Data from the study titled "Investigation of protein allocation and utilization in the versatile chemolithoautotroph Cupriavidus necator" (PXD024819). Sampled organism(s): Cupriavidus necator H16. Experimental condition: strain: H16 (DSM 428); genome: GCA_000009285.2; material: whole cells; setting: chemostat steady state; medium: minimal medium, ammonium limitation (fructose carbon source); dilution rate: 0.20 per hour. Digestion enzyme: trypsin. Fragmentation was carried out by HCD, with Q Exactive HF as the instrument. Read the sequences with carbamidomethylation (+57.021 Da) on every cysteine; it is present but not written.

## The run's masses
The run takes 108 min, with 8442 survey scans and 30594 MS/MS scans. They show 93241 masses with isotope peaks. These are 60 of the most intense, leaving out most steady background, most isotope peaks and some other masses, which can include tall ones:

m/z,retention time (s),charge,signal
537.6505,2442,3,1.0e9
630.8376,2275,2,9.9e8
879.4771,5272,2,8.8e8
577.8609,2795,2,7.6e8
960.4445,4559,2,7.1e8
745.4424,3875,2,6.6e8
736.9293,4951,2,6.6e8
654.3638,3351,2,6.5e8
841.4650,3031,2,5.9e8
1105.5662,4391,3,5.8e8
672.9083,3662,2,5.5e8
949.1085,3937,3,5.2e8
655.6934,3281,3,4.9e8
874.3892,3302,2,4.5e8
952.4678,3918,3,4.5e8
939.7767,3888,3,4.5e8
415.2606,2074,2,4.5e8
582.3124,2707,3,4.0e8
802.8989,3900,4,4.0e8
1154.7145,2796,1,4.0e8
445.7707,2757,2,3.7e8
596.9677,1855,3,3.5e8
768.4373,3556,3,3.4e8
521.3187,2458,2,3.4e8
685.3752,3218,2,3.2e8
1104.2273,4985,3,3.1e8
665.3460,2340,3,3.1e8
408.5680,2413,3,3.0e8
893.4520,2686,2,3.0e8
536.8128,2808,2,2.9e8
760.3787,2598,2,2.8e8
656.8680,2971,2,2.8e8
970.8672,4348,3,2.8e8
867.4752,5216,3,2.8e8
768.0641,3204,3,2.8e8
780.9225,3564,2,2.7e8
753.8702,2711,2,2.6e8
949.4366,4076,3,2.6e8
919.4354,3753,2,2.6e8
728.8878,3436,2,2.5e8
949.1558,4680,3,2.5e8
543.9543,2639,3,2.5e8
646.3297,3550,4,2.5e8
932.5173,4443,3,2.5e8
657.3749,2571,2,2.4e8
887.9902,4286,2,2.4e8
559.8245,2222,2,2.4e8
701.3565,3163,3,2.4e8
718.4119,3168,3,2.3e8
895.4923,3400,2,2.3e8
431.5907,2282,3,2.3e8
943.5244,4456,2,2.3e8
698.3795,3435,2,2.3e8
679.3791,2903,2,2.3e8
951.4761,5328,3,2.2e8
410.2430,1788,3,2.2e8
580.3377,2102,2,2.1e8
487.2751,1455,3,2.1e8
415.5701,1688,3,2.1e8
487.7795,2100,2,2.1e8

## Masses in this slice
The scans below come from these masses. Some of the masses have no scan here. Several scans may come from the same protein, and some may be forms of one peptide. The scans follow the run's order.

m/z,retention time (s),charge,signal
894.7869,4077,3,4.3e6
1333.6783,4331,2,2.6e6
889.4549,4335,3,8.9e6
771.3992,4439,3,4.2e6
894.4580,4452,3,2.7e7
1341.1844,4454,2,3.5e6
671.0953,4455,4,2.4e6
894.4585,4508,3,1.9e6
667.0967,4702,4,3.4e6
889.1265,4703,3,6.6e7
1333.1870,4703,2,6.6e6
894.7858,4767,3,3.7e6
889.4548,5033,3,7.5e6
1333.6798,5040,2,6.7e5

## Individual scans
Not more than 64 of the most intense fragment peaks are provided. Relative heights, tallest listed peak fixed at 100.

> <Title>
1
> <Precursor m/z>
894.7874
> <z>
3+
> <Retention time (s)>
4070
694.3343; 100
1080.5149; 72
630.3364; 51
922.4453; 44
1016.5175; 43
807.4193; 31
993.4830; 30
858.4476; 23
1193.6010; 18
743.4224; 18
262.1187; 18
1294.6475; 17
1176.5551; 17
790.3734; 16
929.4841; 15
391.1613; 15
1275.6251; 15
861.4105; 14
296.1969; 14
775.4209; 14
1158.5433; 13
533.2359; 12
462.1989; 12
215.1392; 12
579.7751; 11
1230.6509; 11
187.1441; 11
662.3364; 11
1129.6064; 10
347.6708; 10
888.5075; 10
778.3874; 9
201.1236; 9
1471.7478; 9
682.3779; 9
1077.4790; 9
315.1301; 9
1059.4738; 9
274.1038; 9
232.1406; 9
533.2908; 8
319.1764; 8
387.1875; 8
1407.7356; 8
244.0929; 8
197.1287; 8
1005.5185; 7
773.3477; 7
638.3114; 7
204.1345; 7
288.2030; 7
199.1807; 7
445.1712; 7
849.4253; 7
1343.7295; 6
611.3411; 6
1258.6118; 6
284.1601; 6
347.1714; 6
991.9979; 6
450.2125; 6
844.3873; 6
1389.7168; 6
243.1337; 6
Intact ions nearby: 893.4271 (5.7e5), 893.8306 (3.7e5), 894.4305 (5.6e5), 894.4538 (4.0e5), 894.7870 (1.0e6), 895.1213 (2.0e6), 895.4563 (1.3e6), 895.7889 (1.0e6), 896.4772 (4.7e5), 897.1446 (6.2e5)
Candidates:
  FNEAASGLAN(+0.98)TVVLTISADLPFAM(+15.99)GR, probability 0.95
Protein: Thiol peroxidase (tpx, Q0K6X1)
Identified fragments:
y6 694.3343
y10 1080.5149
y6-CH4SO 630.3364
y8 922.4453
y10-CH4SO 1016.5175
y7 807.4193
y9 993.4830
y8-CH4SO 858.4476
y11 1193.6010
y7-CH4SO 743.4224
b2 262.1187
y12 1294.6475
b12 1176.5551
b8 790.3734
y9-CH4SO 929.4841
b3 391.1613
b13 1275.6251
b9 861.4105
b12-H2O 1158.5433
b5 533.2359
b4 462.1989
int(LT) 215.1392
y12-CH4SO 1230.6509
int(LT-CO) 187.1441
y11-CH4SO 1129.6064
y6++ 347.6708
int(TV) 201.1236
b15-H2O 1471.7478
b11 1077.4790
int(NEA) 315.1301
b11-H2O 1059.4738
int(SAD) 274.1038
y2 232.1406
int(AN(+0.98)TV) 387.1875
y13 1407.7356
int(NE) 244.0929
int(LT-H2O) 197.1287
b8-NH3 773.3477
b4-NH3 445.1712
y13-CH4SO 1343.7295
y4 450.2125
b9-NH3 844.3873
y13-H2O 1389.7168

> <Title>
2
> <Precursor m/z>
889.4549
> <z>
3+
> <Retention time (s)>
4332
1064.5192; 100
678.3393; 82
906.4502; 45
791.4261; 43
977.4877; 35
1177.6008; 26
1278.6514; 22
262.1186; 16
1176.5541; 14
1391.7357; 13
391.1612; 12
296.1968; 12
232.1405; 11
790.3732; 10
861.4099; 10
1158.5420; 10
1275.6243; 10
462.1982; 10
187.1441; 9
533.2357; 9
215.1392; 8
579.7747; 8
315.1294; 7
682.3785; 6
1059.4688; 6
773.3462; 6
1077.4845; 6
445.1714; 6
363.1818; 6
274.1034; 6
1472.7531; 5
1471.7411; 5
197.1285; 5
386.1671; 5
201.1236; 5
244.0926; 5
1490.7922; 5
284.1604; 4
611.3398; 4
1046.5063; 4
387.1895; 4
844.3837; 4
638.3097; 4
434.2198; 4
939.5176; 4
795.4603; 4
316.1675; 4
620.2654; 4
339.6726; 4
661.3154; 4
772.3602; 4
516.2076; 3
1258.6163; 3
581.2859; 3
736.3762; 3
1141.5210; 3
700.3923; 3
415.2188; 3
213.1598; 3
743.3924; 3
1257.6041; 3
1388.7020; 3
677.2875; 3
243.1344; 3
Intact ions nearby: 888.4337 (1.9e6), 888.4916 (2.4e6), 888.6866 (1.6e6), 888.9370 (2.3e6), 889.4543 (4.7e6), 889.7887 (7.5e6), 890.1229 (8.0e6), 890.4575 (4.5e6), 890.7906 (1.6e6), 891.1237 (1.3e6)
Relative to scan 1, this peptide measures about 16.00 Da lighter. Recurring here: that scan's b4, b5, b8, b9, b11, b12, b13 and y2. Moved by the same mass, divided by the ion's charge: scan 1's y4 to 434.2198, y6 to 678.3393, y6++ to 339.6726, y7 to 791.4261, y8 to 906.4502.
Candidates:
  FNEAASGLAN(+0.98)TVVLTISADLPFAMGR, probability 0.95
Protein: Thiol peroxidase (tpx, Q0K6X1)
Identified fragments:
y10 1064.5192
y6 678.3393
y8 906.4502
y7 791.4261
y9 977.4877
y11 1177.6008
y12 1278.6514
b2 262.1186
b12 1176.5541
y13 1391.7357
b3 391.1612
y2 232.1405
b8 790.3732
b9 861.4099
b12-H2O 1158.5420
b13 1275.6243
b4 462.1982
int(LT-CO) 187.1441
b5 533.2357
int(LT) 215.1392
int(NEA) 315.1294
b11-H2O 1059.4688
b8-NH3 773.3462
b11 1077.4845
b4-NH3 445.1714
y3 363.1818
int(SAD) 274.1034
b15-H2O 13C 1472.7531
b15-H2O 1471.7411
int(LT-H2O) 197.1285
int(NEAA) 386.1671
int(TV) 201.1236
int(NE) 244.0926
y14 1490.7922
y10-H2O 1046.5063
int(AN(+0.98)TV) 387.1895
b9-NH3 844.3837
y4 434.2198
int(PFA) 316.1675
b6 620.2654
y6++ 339.6726
y6-NH3 661.3154
b8-H2O 772.3602
b5-NH3 516.2076
b13-H2O 13C 1258.6163
y5 581.2859
int(N(+0.98)TVV) 415.2188
int(VL) 213.1598
b13-H2O 1257.6041
b14 1388.7020
b7 677.2875

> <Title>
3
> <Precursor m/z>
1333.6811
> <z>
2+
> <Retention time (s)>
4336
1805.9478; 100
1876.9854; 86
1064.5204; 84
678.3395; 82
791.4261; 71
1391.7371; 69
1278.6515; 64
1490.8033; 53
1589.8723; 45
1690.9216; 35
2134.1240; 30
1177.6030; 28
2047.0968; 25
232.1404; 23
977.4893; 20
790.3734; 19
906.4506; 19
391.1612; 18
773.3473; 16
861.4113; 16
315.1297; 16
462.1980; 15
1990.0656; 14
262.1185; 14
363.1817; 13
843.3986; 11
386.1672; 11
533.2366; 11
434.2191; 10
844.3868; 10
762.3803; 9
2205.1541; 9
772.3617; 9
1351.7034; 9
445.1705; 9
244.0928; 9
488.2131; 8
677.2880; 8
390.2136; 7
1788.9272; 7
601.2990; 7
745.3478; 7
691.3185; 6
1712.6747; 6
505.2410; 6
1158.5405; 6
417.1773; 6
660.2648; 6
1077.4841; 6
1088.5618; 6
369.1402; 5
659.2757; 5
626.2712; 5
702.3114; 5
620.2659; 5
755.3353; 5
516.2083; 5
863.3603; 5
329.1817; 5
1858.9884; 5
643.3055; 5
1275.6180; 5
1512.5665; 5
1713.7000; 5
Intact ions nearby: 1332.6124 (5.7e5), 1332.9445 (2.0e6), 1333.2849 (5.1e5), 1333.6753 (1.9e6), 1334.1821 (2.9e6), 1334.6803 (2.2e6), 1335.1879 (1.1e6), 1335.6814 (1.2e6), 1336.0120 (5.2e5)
Same neutral mass as scan 2, in a different charge state and at about the same time. The peaks in common include scan 2's y7, y8, y9, y10, y11, y12, y13 and y14.
Candidates:
  FNEAASGLAN(+0.98)TVVLTISADLPFAMGR, probability 0.98
Protein: Thiol peroxidase (tpx, Q0K6X1)
Identified fragments:
y17 1805.9478
y18 1876.9854
y10 1064.5204
y6 678.3395
y7 791.4261
y13 1391.7371
y12 1278.6515
y14 1490.8033
y15 1589.8723
y16 1690.9216
y21 2134.1240
y11 1177.6030
y20 2047.0968
y2 232.1404
y9 977.4893
b8 790.3734
y8 906.4506
b3 391.1612
b8-NH3 773.3473
b9 861.4113
int(NEA) 315.1297
b4 462.1980
y19 1990.0656
b2 262.1185
y3 363.1817
b9-H2O 843.3986
int(NEAA) 386.1672
b5 533.2366
y4 434.2191
b9-NH3 844.3868
a8 762.3803
y22 2205.1541
b8-H2O 772.3617
b4-NH3 445.1705
int(NE) 244.0928
b7 677.2880
y17-NH3 1788.9272
a5 505.2410
b12-H2O 1158.5405
b7-NH3 660.2648
b11 1077.4841
b7-H2O 659.2757
b6 620.2659
b5-NH3 516.2083
int(ASGL) 329.1817
y18-H2O 1858.9884
b13 1275.6180

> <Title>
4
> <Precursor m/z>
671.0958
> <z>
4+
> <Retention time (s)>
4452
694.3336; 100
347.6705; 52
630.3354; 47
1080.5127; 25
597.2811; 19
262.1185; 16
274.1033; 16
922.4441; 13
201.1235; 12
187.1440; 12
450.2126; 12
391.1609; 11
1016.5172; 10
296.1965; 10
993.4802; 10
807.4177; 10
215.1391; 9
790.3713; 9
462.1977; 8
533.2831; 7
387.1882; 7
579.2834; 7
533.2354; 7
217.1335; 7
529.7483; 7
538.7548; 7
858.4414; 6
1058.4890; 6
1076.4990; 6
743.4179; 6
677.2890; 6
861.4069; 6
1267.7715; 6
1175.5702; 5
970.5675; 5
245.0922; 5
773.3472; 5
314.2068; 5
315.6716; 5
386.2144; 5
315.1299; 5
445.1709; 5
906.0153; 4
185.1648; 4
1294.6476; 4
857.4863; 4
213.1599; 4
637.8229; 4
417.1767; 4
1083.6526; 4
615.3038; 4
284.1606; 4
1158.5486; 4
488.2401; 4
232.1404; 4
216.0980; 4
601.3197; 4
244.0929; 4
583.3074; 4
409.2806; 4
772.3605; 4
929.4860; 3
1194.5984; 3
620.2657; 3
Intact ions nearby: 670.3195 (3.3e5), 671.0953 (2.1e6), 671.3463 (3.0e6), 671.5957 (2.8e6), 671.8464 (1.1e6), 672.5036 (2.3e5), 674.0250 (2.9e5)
Compared with scan 1, the neutral mass is about 0.99 Da lighter. The peaks in common include that scan's y4, y6, y6++, y7, y8, y9, y10 and y12. Shifted by that mass: scan 1's b11 to 1076.4990, b12 to 1175.5702.
Candidates:
  FNEAASGLANTVVLTISADLPFAM(+15.99)GR, probability 0.99
Protein: Thiol peroxidase (tpx, Q0K6X1)
Identified fragments:
y6 694.3336
y6++ 347.6705
y6-CH4SO 630.3354
y10 1080.5127
y5 597.2811
b2 262.1185
int(SAD) 274.1033
y8 922.4441
int(TV) 201.1235
int(LT-CO) 187.1440
y4 450.2126
b3 391.1609
y10-CH4SO 1016.5172
int(VLT-H2O) 296.1965
y9 993.4802
y7 807.4177
int(LT) 215.1391
b8 790.3713
b4 462.1977
y5-CH4SO 533.2831
int(ISAD) 387.1882
b5 533.2354
y8-CH4SO 858.4414
b11-H2O 1058.4890
b11 1076.4990
y7-CH4SO 743.4179
b7 677.2890
b9 861.4069
b12 1175.5702
b2-NH3 245.0922
b8-NH3 773.3472
int(VLT) 314.2068
y6-CH4SO++ 315.6716
y4-CH4SO 386.2144
int(NEA) 315.1299
b4-NH3 445.1709
int(VL-CO) 185.1648
y12 1294.6476
int(VL) 213.1599
b12-NH3 1158.5486
y9-H2O++ 488.2401
y2 232.1404
int(NT) 216.0980
int(NE) 244.0929
b8-H2O 772.3605
y9-CH4SO 929.4860
b6 620.2657

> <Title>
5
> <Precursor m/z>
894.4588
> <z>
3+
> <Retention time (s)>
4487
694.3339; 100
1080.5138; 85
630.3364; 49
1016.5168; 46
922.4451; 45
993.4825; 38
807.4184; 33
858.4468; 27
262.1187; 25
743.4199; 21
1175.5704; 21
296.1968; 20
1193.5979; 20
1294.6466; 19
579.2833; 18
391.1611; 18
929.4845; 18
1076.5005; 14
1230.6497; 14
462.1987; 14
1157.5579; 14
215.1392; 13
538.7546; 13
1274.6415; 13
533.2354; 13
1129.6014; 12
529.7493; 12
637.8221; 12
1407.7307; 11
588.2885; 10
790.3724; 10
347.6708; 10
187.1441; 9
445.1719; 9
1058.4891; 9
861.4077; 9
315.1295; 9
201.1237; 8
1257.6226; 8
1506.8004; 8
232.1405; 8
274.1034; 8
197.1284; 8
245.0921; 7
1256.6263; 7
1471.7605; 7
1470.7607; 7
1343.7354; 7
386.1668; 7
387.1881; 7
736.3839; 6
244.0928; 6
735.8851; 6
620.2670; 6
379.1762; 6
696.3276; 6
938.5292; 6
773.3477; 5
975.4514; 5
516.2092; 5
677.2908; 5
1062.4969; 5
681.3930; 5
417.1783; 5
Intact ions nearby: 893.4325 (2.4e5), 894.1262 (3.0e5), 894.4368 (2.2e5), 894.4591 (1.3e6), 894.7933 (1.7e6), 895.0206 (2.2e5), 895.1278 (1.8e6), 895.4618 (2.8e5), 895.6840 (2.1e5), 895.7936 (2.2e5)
Same neutral mass as scan 4, in a different charge state. The peaks in common include scan 4's y2, y6, y6++, y7, y8, y9, y10 and y12.
Candidates:
  FNEAASGLANTVVLTISADLPFAM(+15.99)GR, probability 0.99
Protein: Thiol peroxidase (tpx, Q0K6X1)
Identified fragments:
y6 694.3339
y10 1080.5138
y6-CH4SO 630.3364
y10-CH4SO 1016.5168
y8 922.4451
y9 993.4825
y7 807.4184
y8-CH4SO 858.4468
b2 262.1187
y7-CH4SO 743.4199
b12 1175.5704
y11 1193.5979
y12 1294.6466
b3 391.1611
y9-CH4SO 929.4845
b11 1076.5005
y12-CH4SO 1230.6497
b4 462.1987
b12-H2O 1157.5579
int(LT) 215.1392
b13 1274.6415
b5 533.2354
y11-CH4SO 1129.6014
y13 1407.7307
b8 790.3724
y6++ 347.6708
int(LT-CO) 187.1441
b4-NH3 445.1719
b11-H2O 1058.4891
b9 861.4077
int(NEA) 315.1295
int(TV) 201.1237
b13-NH3 1257.6226
y14 1506.8004
y2 232.1405
int(SAD) 274.1034
int(LT-H2O) 197.1284
b2-NH3 245.0921
b13-H2O 1256.6263
b15-H2O 13C 1471.7605
b15-H2O 1470.7607
y13-CH4SO 1343.7354
int(NEAA) 386.1668
int(ISAD) 387.1881
int(NE) 244.0928
b6 620.2670
y3 379.1762
b8-NH3 773.3477
b10 975.4514
b5-NH3 516.2092
b7 677.2908
y10-H2O 1062.4969

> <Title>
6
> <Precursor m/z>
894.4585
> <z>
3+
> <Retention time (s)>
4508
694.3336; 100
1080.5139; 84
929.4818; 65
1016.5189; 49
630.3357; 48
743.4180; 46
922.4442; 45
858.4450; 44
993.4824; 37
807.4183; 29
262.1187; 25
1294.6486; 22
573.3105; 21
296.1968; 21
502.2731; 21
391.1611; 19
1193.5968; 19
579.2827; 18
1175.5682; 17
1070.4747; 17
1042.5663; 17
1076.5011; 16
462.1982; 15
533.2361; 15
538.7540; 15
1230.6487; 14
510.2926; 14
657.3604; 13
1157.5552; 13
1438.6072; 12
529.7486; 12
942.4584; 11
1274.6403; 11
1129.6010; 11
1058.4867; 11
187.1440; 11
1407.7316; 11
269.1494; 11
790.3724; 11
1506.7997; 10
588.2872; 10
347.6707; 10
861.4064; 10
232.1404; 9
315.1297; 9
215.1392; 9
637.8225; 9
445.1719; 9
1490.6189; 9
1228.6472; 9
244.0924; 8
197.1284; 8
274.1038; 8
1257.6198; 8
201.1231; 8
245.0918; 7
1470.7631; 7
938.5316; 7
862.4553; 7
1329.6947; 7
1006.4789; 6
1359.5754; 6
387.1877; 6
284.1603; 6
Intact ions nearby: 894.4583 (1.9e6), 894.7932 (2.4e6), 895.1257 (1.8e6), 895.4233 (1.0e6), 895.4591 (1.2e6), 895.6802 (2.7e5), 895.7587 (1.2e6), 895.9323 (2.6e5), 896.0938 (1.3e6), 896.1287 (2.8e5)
The same neutral mass as scan 4, in a different charge state. Shared peaks include that scan's y2, y6, y6++, y7, y8, y9, y10 and y12.
Candidates:
  FNEAASGLANTVVLTISADLPFAM(+15.99)GR, probability 0.99
Protein: Thiol peroxidase (tpx, Q0K6X1)
Identified fragments:
y6 694.3336
y10 1080.5139
y9-CH4SO 929.4818
y10-CH4SO 1016.5189
y6-CH4SO 630.3357
y7-CH4SO 743.4180
y8 922.4442
y8-CH4SO 858.4450
y9 993.4824
y7 807.4183
b2 262.1187
y12 1294.6486
b3 391.1611
y11 1193.5968
b12 1175.5682
b11 1076.5011
b4 462.1982
b5 533.2361
y12-CH4SO 1230.6487
b12-H2O 1157.5552
b13 1274.6403
y11-CH4SO 1129.6010
b11-H2O 1058.4867
int(LT-CO) 187.1440
y13 1407.7316
b8 790.3724
y14 1506.7997
y6++ 347.6707
b9 861.4064
y2 232.1404
int(NEA) 315.1297
int(LT) 215.1392
b4-NH3 445.1719
int(NE) 244.0924
int(LT-H2O) 197.1284
int(SAD) 274.1038
b13-NH3 1257.6198
int(TV) 201.1231
b2-NH3 245.0918
b15-H2O 1470.7631
int(ISAD) 387.1877

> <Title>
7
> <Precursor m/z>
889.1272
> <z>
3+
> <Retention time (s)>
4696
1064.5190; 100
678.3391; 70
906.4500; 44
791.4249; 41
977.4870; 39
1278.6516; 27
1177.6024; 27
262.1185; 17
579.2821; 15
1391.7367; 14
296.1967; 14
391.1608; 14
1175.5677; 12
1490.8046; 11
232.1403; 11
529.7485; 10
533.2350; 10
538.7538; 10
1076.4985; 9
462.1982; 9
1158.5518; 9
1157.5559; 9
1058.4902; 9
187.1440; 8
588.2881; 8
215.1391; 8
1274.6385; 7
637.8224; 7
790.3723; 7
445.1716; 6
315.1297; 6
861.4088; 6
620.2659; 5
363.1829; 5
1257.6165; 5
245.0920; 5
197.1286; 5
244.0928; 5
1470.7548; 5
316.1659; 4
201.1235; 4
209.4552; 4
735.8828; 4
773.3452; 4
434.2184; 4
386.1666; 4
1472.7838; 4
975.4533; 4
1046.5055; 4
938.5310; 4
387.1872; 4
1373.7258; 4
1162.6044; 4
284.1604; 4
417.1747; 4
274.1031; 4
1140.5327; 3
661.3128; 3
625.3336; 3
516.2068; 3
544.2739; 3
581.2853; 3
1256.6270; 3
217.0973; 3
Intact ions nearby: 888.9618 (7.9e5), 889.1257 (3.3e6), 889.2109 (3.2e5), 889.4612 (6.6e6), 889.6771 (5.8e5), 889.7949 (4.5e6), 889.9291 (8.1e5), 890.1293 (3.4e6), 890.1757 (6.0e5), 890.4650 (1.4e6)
Relative to scan 2, the neutral mass is about 0.98 Da lighter. Recurring here: scan 2's y7, y8, y9, y10, y11, y12, y13 and y14. Moved by the same mass: scan 2's b11 to 1076.4985, b12 to 1175.5677, b13 to 1274.6385.
Candidates:
  FNEAASGLANTVVLTISADLPFAMGR, probability 0.99
Protein: Thiol peroxidase (tpx, Q0K6X1)
Identified fragments:
y10 1064.5190
y6 678.3391
y8 906.4500
y7 791.4249
y9 977.4870
y12 1278.6516
y11 1177.6024
b2 262.1185
y13 1391.7367
b3 391.1608
b12 1175.5677
y14 1490.8046
y2 232.1403
b5 533.2350
b11 1076.4985
b4 462.1982
b12-NH3 1158.5518
b12-H2O 1157.5559
b11-H2O 1058.4902
int(LT-CO) 187.1440
int(LT) 215.1391
b13 1274.6385
b8 790.3723
b4-NH3 445.1716
int(NEA) 315.1297
b9 861.4088
b6 620.2659
y3 363.1829
b13-NH3 1257.6165
b2-NH3 245.0920
int(LT-H2O) 197.1286
int(NE) 244.0928
b15-H2O 1470.7548
int(PFA) 316.1659
int(TV) 201.1235
b8-NH3 773.3452
y4 434.2184
int(NEAA) 386.1666
y14-H2O 1472.7838
b10 975.4533
y10-H2O 1046.5055
int(ISAD) 387.1872
y13-H2O 1373.7258
int(SAD) 274.1031
y6-NH3 661.3128
b5-NH3 516.2068
y5 581.2853
b13-H2O 1256.6270

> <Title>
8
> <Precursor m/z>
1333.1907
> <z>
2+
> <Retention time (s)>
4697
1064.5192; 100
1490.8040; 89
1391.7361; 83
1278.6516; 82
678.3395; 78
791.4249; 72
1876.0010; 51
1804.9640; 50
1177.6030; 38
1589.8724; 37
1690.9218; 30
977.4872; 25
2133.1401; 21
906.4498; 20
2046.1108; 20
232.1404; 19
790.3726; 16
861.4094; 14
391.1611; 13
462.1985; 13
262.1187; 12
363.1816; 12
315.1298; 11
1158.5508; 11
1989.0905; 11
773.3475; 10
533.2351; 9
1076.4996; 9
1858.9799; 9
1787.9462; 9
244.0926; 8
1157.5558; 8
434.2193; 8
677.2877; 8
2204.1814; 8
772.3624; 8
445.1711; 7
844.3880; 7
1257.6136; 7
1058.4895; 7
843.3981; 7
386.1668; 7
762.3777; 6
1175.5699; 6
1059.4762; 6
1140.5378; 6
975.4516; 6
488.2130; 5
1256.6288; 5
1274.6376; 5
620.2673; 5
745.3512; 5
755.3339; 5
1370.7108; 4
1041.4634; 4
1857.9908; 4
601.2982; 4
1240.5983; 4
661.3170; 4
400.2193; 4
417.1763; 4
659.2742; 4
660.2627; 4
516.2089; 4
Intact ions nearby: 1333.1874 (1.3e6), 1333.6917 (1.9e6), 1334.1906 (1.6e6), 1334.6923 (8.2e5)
Same neutral mass as scan 7, in a different charge state and at about the same time. Shared peaks include that scan's y7, y8, y9, y10, y11, y12, y13 and y14.
Candidates:
  FNEAASGLANTVVLTISADLPFAMGR, probability 0.99
Protein: Thiol peroxidase (tpx, Q0K6X1)
Identified fragments:
y10 1064.5192
y14 1490.8040
y13 1391.7361
y12 1278.6516
y6 678.3395
y7 791.4249
y18 1876.0010
y17 1804.9640
y11 1177.6030
y15 1589.8724
y16 1690.9218
y9 977.4872
y21 2133.1401
y8 906.4498
y20 2046.1108
y2 232.1404
b8 790.3726
b9 861.4094
b3 391.1611
b4 462.1985
b2 262.1187
y3 363.1816
int(NEA) 315.1298
b12-NH3 1158.5508
y19 1989.0905
b8-NH3 773.3475
b5 533.2351
b11 1076.4996
y18-NH3 1858.9799
y17-NH3 1787.9462
int(NE) 244.0926
b12-H2O 1157.5558
y4 434.2193
b7 677.2877
y22 2204.1814
b8-H2O 772.3624
b4-NH3 445.1711
b9-NH3 844.3880
b13-NH3 1257.6136
b11-H2O 1058.4895
b9-H2O 843.3981
int(NEAA) 386.1668
a8 762.3777
b12 1175.5699
b11-NH3 1059.4762
b10 975.4516
b13-H2O 1256.6288
b13 1274.6376
b6 620.2673
y18-H2O 1857.9908
y6-NH3 661.3170
int(LANT) 400.2193
b7-H2O 659.2742
b7-NH3 660.2627
b5-NH3 516.2089

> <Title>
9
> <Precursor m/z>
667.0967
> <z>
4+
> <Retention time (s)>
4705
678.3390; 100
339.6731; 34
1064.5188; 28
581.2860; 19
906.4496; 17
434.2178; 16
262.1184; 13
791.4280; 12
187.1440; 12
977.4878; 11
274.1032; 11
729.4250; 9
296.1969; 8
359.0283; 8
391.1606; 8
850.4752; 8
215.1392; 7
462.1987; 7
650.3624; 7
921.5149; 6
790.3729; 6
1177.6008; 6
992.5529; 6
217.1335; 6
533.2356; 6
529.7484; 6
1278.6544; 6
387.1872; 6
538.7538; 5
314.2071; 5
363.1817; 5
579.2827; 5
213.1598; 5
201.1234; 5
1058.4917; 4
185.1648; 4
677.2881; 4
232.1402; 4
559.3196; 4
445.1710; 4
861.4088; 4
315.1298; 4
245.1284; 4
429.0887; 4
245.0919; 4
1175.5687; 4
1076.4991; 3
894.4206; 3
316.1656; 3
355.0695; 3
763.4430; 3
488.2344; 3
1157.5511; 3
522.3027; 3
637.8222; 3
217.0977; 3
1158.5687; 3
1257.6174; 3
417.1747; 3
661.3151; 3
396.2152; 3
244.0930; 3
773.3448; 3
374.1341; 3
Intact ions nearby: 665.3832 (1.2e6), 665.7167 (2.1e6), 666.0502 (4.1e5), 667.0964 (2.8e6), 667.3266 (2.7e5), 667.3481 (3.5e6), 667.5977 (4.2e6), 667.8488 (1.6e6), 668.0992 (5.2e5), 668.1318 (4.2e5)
The same neutral mass as scan 7, at another charge and at about the same time. Shared peaks include scan 7's y5, y6, y7, y8, y9, y10, y11 and y12.
Candidates:
  FNEAASGLANTVVLTISADLPFAMGR, probability 0.99
Protein: Thiol peroxidase (tpx, Q0K6X1)
Identified fragments:
y6 678.3390
y6++ 339.6731
y10 1064.5188
y5 581.2860
y8 906.4496
y4 434.2178
b2 262.1184
y7 791.4280
int(LT-CO) 187.1440
y9 977.4878
int(SAD) 274.1032
int(VLT-H2O) 296.1969
b3 391.1606
int(LT) 215.1392
b4 462.1987
b8 790.3729
y11 1177.6008
int(PF-CO) 217.1335
b5 533.2356
y12 1278.6544
int(ISAD) 387.1872
int(VLT) 314.2071
y3 363.1817
int(VL) 213.1598
int(TV) 201.1234
b11-H2O 1058.4917
int(VL-CO) 185.1648
b7 677.2881
y2 232.1402
b4-NH3 445.1710
b9 861.4088
int(NEA) 315.1298
int(PF) 245.1284
b2-NH3 245.0919
b12 1175.5687
b11 1076.4991
int(PFA) 316.1656
b12-H2O 1157.5511
b13-NH3 1257.6174
y6-NH3 661.3151
y7++ 396.2152
int(NE) 244.0930
b8-NH3 773.3448
b3-NH3 374.1341
Probable co-eluting peptide: TTSTVFQELAASIQAYLR (3+), giving y4 522.3027, y5 650.3624, y6 763.4430, y7 850.4752, b8 894.4206, y8 921.5149, y9 992.5529

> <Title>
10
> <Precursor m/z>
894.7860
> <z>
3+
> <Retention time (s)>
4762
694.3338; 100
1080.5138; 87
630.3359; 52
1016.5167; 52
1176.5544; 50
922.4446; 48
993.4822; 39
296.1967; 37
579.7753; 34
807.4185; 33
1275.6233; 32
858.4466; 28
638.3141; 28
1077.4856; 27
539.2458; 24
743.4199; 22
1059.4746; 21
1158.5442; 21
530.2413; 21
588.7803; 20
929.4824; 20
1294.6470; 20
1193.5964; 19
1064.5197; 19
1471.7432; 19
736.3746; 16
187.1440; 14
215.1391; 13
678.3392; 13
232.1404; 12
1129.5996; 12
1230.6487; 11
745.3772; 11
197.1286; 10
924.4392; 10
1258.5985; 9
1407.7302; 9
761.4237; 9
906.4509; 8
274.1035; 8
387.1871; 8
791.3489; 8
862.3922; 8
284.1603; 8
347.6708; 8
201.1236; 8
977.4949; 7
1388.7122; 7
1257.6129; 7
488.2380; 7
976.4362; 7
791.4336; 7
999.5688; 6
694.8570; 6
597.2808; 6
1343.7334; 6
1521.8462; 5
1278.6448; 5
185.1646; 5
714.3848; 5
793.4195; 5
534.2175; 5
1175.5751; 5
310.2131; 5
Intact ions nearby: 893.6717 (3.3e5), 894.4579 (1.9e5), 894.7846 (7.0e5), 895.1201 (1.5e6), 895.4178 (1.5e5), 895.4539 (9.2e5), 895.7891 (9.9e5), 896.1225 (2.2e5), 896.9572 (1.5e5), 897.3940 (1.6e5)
Same precursor as scan 1, but 12 min later. A modification may sit on another residue here, which would move the fragments between the two sites. The peaks in common include that scan's y6++, y7, y8, y9, y10, y11, y12 and y13.
Candidates:
  FN(+0.98)EAASGLANTVVLTISADLPFAM(+15.99)GR, probability 0.95
Protein: Thiol peroxidase (tpx, Q0K6X1)
Identified fragments:
y6 694.3338
y10 1080.5138
y6-CH4SO 630.3359
y10-CH4SO 1016.5167
b12 1176.5544
y8 922.4446
y9 993.4822
y7 807.4185
b13 1275.6233
y8-CH4SO 858.4466
b11 1077.4856
y7-CH4SO 743.4199
b11-H2O 1059.4746
b12-H2O 1158.5442
y9-CH4SO 929.4824
y12 1294.6470
y11 1193.5964
b15-H2O 1471.7432
int(LT-CO) 187.1440
int(LT) 215.1391
y2 232.1404
y11-CH4SO 1129.5996
y12-CH4SO 1230.6487
int(LT-H2O) 197.1286
b13-NH3 1258.5985
y13 1407.7302
int(SAD) 274.1035
int(ISAD) 387.1871
b9 862.3922
y6++ 347.6708
int(TV) 201.1236
b14 1388.7122
b13-H2O 1257.6129
y9-H2O++ 488.2380
b10 976.4362
y5 597.2808
y13-CH4SO 1343.7334
b5 534.2175

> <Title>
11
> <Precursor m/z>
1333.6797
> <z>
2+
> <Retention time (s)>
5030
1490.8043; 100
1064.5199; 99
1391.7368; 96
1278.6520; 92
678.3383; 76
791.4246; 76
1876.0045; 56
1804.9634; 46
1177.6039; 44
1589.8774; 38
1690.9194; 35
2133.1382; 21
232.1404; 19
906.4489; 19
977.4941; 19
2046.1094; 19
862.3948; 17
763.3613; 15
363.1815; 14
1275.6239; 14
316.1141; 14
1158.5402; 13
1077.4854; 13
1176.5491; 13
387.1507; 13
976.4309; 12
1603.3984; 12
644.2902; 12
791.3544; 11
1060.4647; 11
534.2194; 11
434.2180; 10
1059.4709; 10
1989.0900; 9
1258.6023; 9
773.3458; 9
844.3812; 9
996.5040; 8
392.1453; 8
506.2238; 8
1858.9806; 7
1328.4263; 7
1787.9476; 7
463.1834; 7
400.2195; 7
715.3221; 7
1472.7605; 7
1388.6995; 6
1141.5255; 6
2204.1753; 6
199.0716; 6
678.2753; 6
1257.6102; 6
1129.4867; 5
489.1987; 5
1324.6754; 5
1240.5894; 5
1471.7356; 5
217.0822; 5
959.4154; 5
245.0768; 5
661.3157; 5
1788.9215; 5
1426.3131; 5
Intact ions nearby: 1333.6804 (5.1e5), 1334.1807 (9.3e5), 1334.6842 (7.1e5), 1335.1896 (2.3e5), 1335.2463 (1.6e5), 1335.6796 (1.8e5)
Same neutral mass as scan 2, at another charge, but 12 min later. A modification may sit on another residue here, which would move the fragments between the two sites. The peaks in common include that scan's y7, y8, y9, y10, y11, y12, y13 and y14.
Candidates:
  FN(+0.98)EAASGLANTVVLTISADLPFAMGR, probability 0.98
Protein: Thiol peroxidase (tpx, Q0K6X1)
Identified fragments:
y14 1490.8043
y10 1064.5199
y13 1391.7368
y12 1278.6520
y6 678.3383
y7 791.4246
y18 1876.0045
y17 1804.9634
y11 1177.6039
y15 1589.8774
y16 1690.9194
y21 2133.1382
y2 232.1404
y8 906.4489
y9 977.4941
y20 2046.1094
b9 862.3948
a8 763.3613
y3 363.1815
b13 1275.6239
int(N(+0.98)EA) 316.1141
b12-H2O 1158.5402
b11 1077.4854
b12 1176.5491
int(N(+0.98)EAA) 387.1507
b10 976.4309
b8 791.3544
b11-NH3 1060.4647
b5 534.2194
y4 434.2180
b11-H2O 1059.4709
y19 1989.0900
b13-NH3 1258.6023
b8-H2O 773.3458
b9-H2O 844.3812
b3 392.1453
a5 506.2238
y18-NH3 1858.9806
y17-NH3 1787.9476
b4 463.1834
int(LANT) 400.2195
b14 1388.6995
y22 2204.1753
b7 678.2753
b13-H2O 1257.6102
precursor-H2O++ 1324.6754
b15-H2O 1471.7356
int(N(+0.98)E-CO) 217.0822
b10-NH3 959.4154
int(N(+0.98)E) 245.0768
y6-NH3 661.3157

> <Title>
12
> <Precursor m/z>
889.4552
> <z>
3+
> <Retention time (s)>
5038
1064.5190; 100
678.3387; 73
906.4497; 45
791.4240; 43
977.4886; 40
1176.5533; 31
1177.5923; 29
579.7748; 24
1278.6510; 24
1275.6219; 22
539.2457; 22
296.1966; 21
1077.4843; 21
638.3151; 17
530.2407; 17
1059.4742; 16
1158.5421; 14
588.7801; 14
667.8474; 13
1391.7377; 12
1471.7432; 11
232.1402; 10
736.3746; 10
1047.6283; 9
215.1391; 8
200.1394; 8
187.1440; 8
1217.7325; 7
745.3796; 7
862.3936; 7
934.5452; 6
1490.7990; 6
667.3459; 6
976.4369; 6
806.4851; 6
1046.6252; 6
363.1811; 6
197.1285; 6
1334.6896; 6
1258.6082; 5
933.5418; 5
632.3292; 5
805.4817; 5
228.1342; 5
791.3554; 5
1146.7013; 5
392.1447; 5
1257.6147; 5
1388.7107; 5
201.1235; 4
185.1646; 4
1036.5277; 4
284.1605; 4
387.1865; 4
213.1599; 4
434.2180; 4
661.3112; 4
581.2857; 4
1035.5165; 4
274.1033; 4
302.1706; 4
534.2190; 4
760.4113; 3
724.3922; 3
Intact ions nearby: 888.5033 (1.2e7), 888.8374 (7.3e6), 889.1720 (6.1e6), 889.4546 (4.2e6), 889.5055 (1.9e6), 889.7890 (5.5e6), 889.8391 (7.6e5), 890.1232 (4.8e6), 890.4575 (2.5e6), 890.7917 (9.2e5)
Same precursor as scan 2, but 12 min later. A modification may sit on another residue here, which would move the fragments between the two sites. The peaks in common include that scan's y7, y8, y9, y10, y11, y12, y13 and y14.
Candidates:
  FN(+0.98)EAASGLANTVVLTISADLPFAMGR, probability 0.95
Protein: Thiol peroxidase (tpx, Q0K6X1)
Identified fragments:
y10 1064.5190
y6 678.3387
y8 906.4497
y7 791.4240
y9 977.4886
b12 1176.5533
y11 1177.5923
y12 1278.6510
b13 1275.6219
b11 1077.4843
b11-H2O 1059.4742
b12-H2O 1158.5421
y13 1391.7377
b15-H2O 1471.7432
y2 232.1402
int(LT) 215.1391
int(LT-CO) 187.1440
b9 862.3936
y14 1490.7990
b10 976.4369
y3 363.1811
int(LT-H2O) 197.1285
b13-H2O 13C 1258.6082
b8 791.3554
b3 392.1447
b13-H2O 1257.6147
b14 1388.7107
int(TV) 201.1235
int(VL-CO) 185.1646
int(TIS-H2O) 284.1605
int(ISAD) 387.1865
int(VL) 213.1599
y4 434.2180
y6-NH3 661.3112
y5 581.2857
int(SAD) 274.1033
int(TIS) 302.1706
b5 534.2190

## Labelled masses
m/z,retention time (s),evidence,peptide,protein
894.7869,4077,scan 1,FNEAASGLAN(+0.98)TVVLTISADLPFAM(+15.99)GR,tpx
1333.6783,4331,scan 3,FNEAASGLAN(+0.98)TVVLTISADLPFAMGR,tpx
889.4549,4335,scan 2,FNEAASGLAN(+0.98)TVVLTISADLPFAMGR,tpx
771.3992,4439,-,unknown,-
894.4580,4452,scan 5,FNEAASGLANTVVLTISADLPFAM(+15.99)GR,tpx
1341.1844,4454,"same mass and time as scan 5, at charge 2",FNEAASGLANTVVLTISADLPFAM(+15.99)GR,tpx
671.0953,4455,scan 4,FNEAASGLANTVVLTISADLPFAM(+15.99)GR,tpx
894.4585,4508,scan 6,FNEAASGLANTVVLTISADLPFAM(+15.99)GR,tpx
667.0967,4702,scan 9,FNEAASGLANTVVLTISADLPFAMGR,tpx
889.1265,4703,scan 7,FNEAASGLANTVVLTISADLPFAMGR,tpx
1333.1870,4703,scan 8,FNEAASGLANTVVLTISADLPFAMGR,tpx
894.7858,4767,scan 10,FN(+0.98)EAASGLANTVVLTISADLPFAM(+15.99)GR,tpx
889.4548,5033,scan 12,FN(+0.98)EAASGLANTVVLTISADLPFAMGR,tpx
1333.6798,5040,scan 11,FN(+0.98)EAASGLANTVVLTISADLPFAMGR,tpx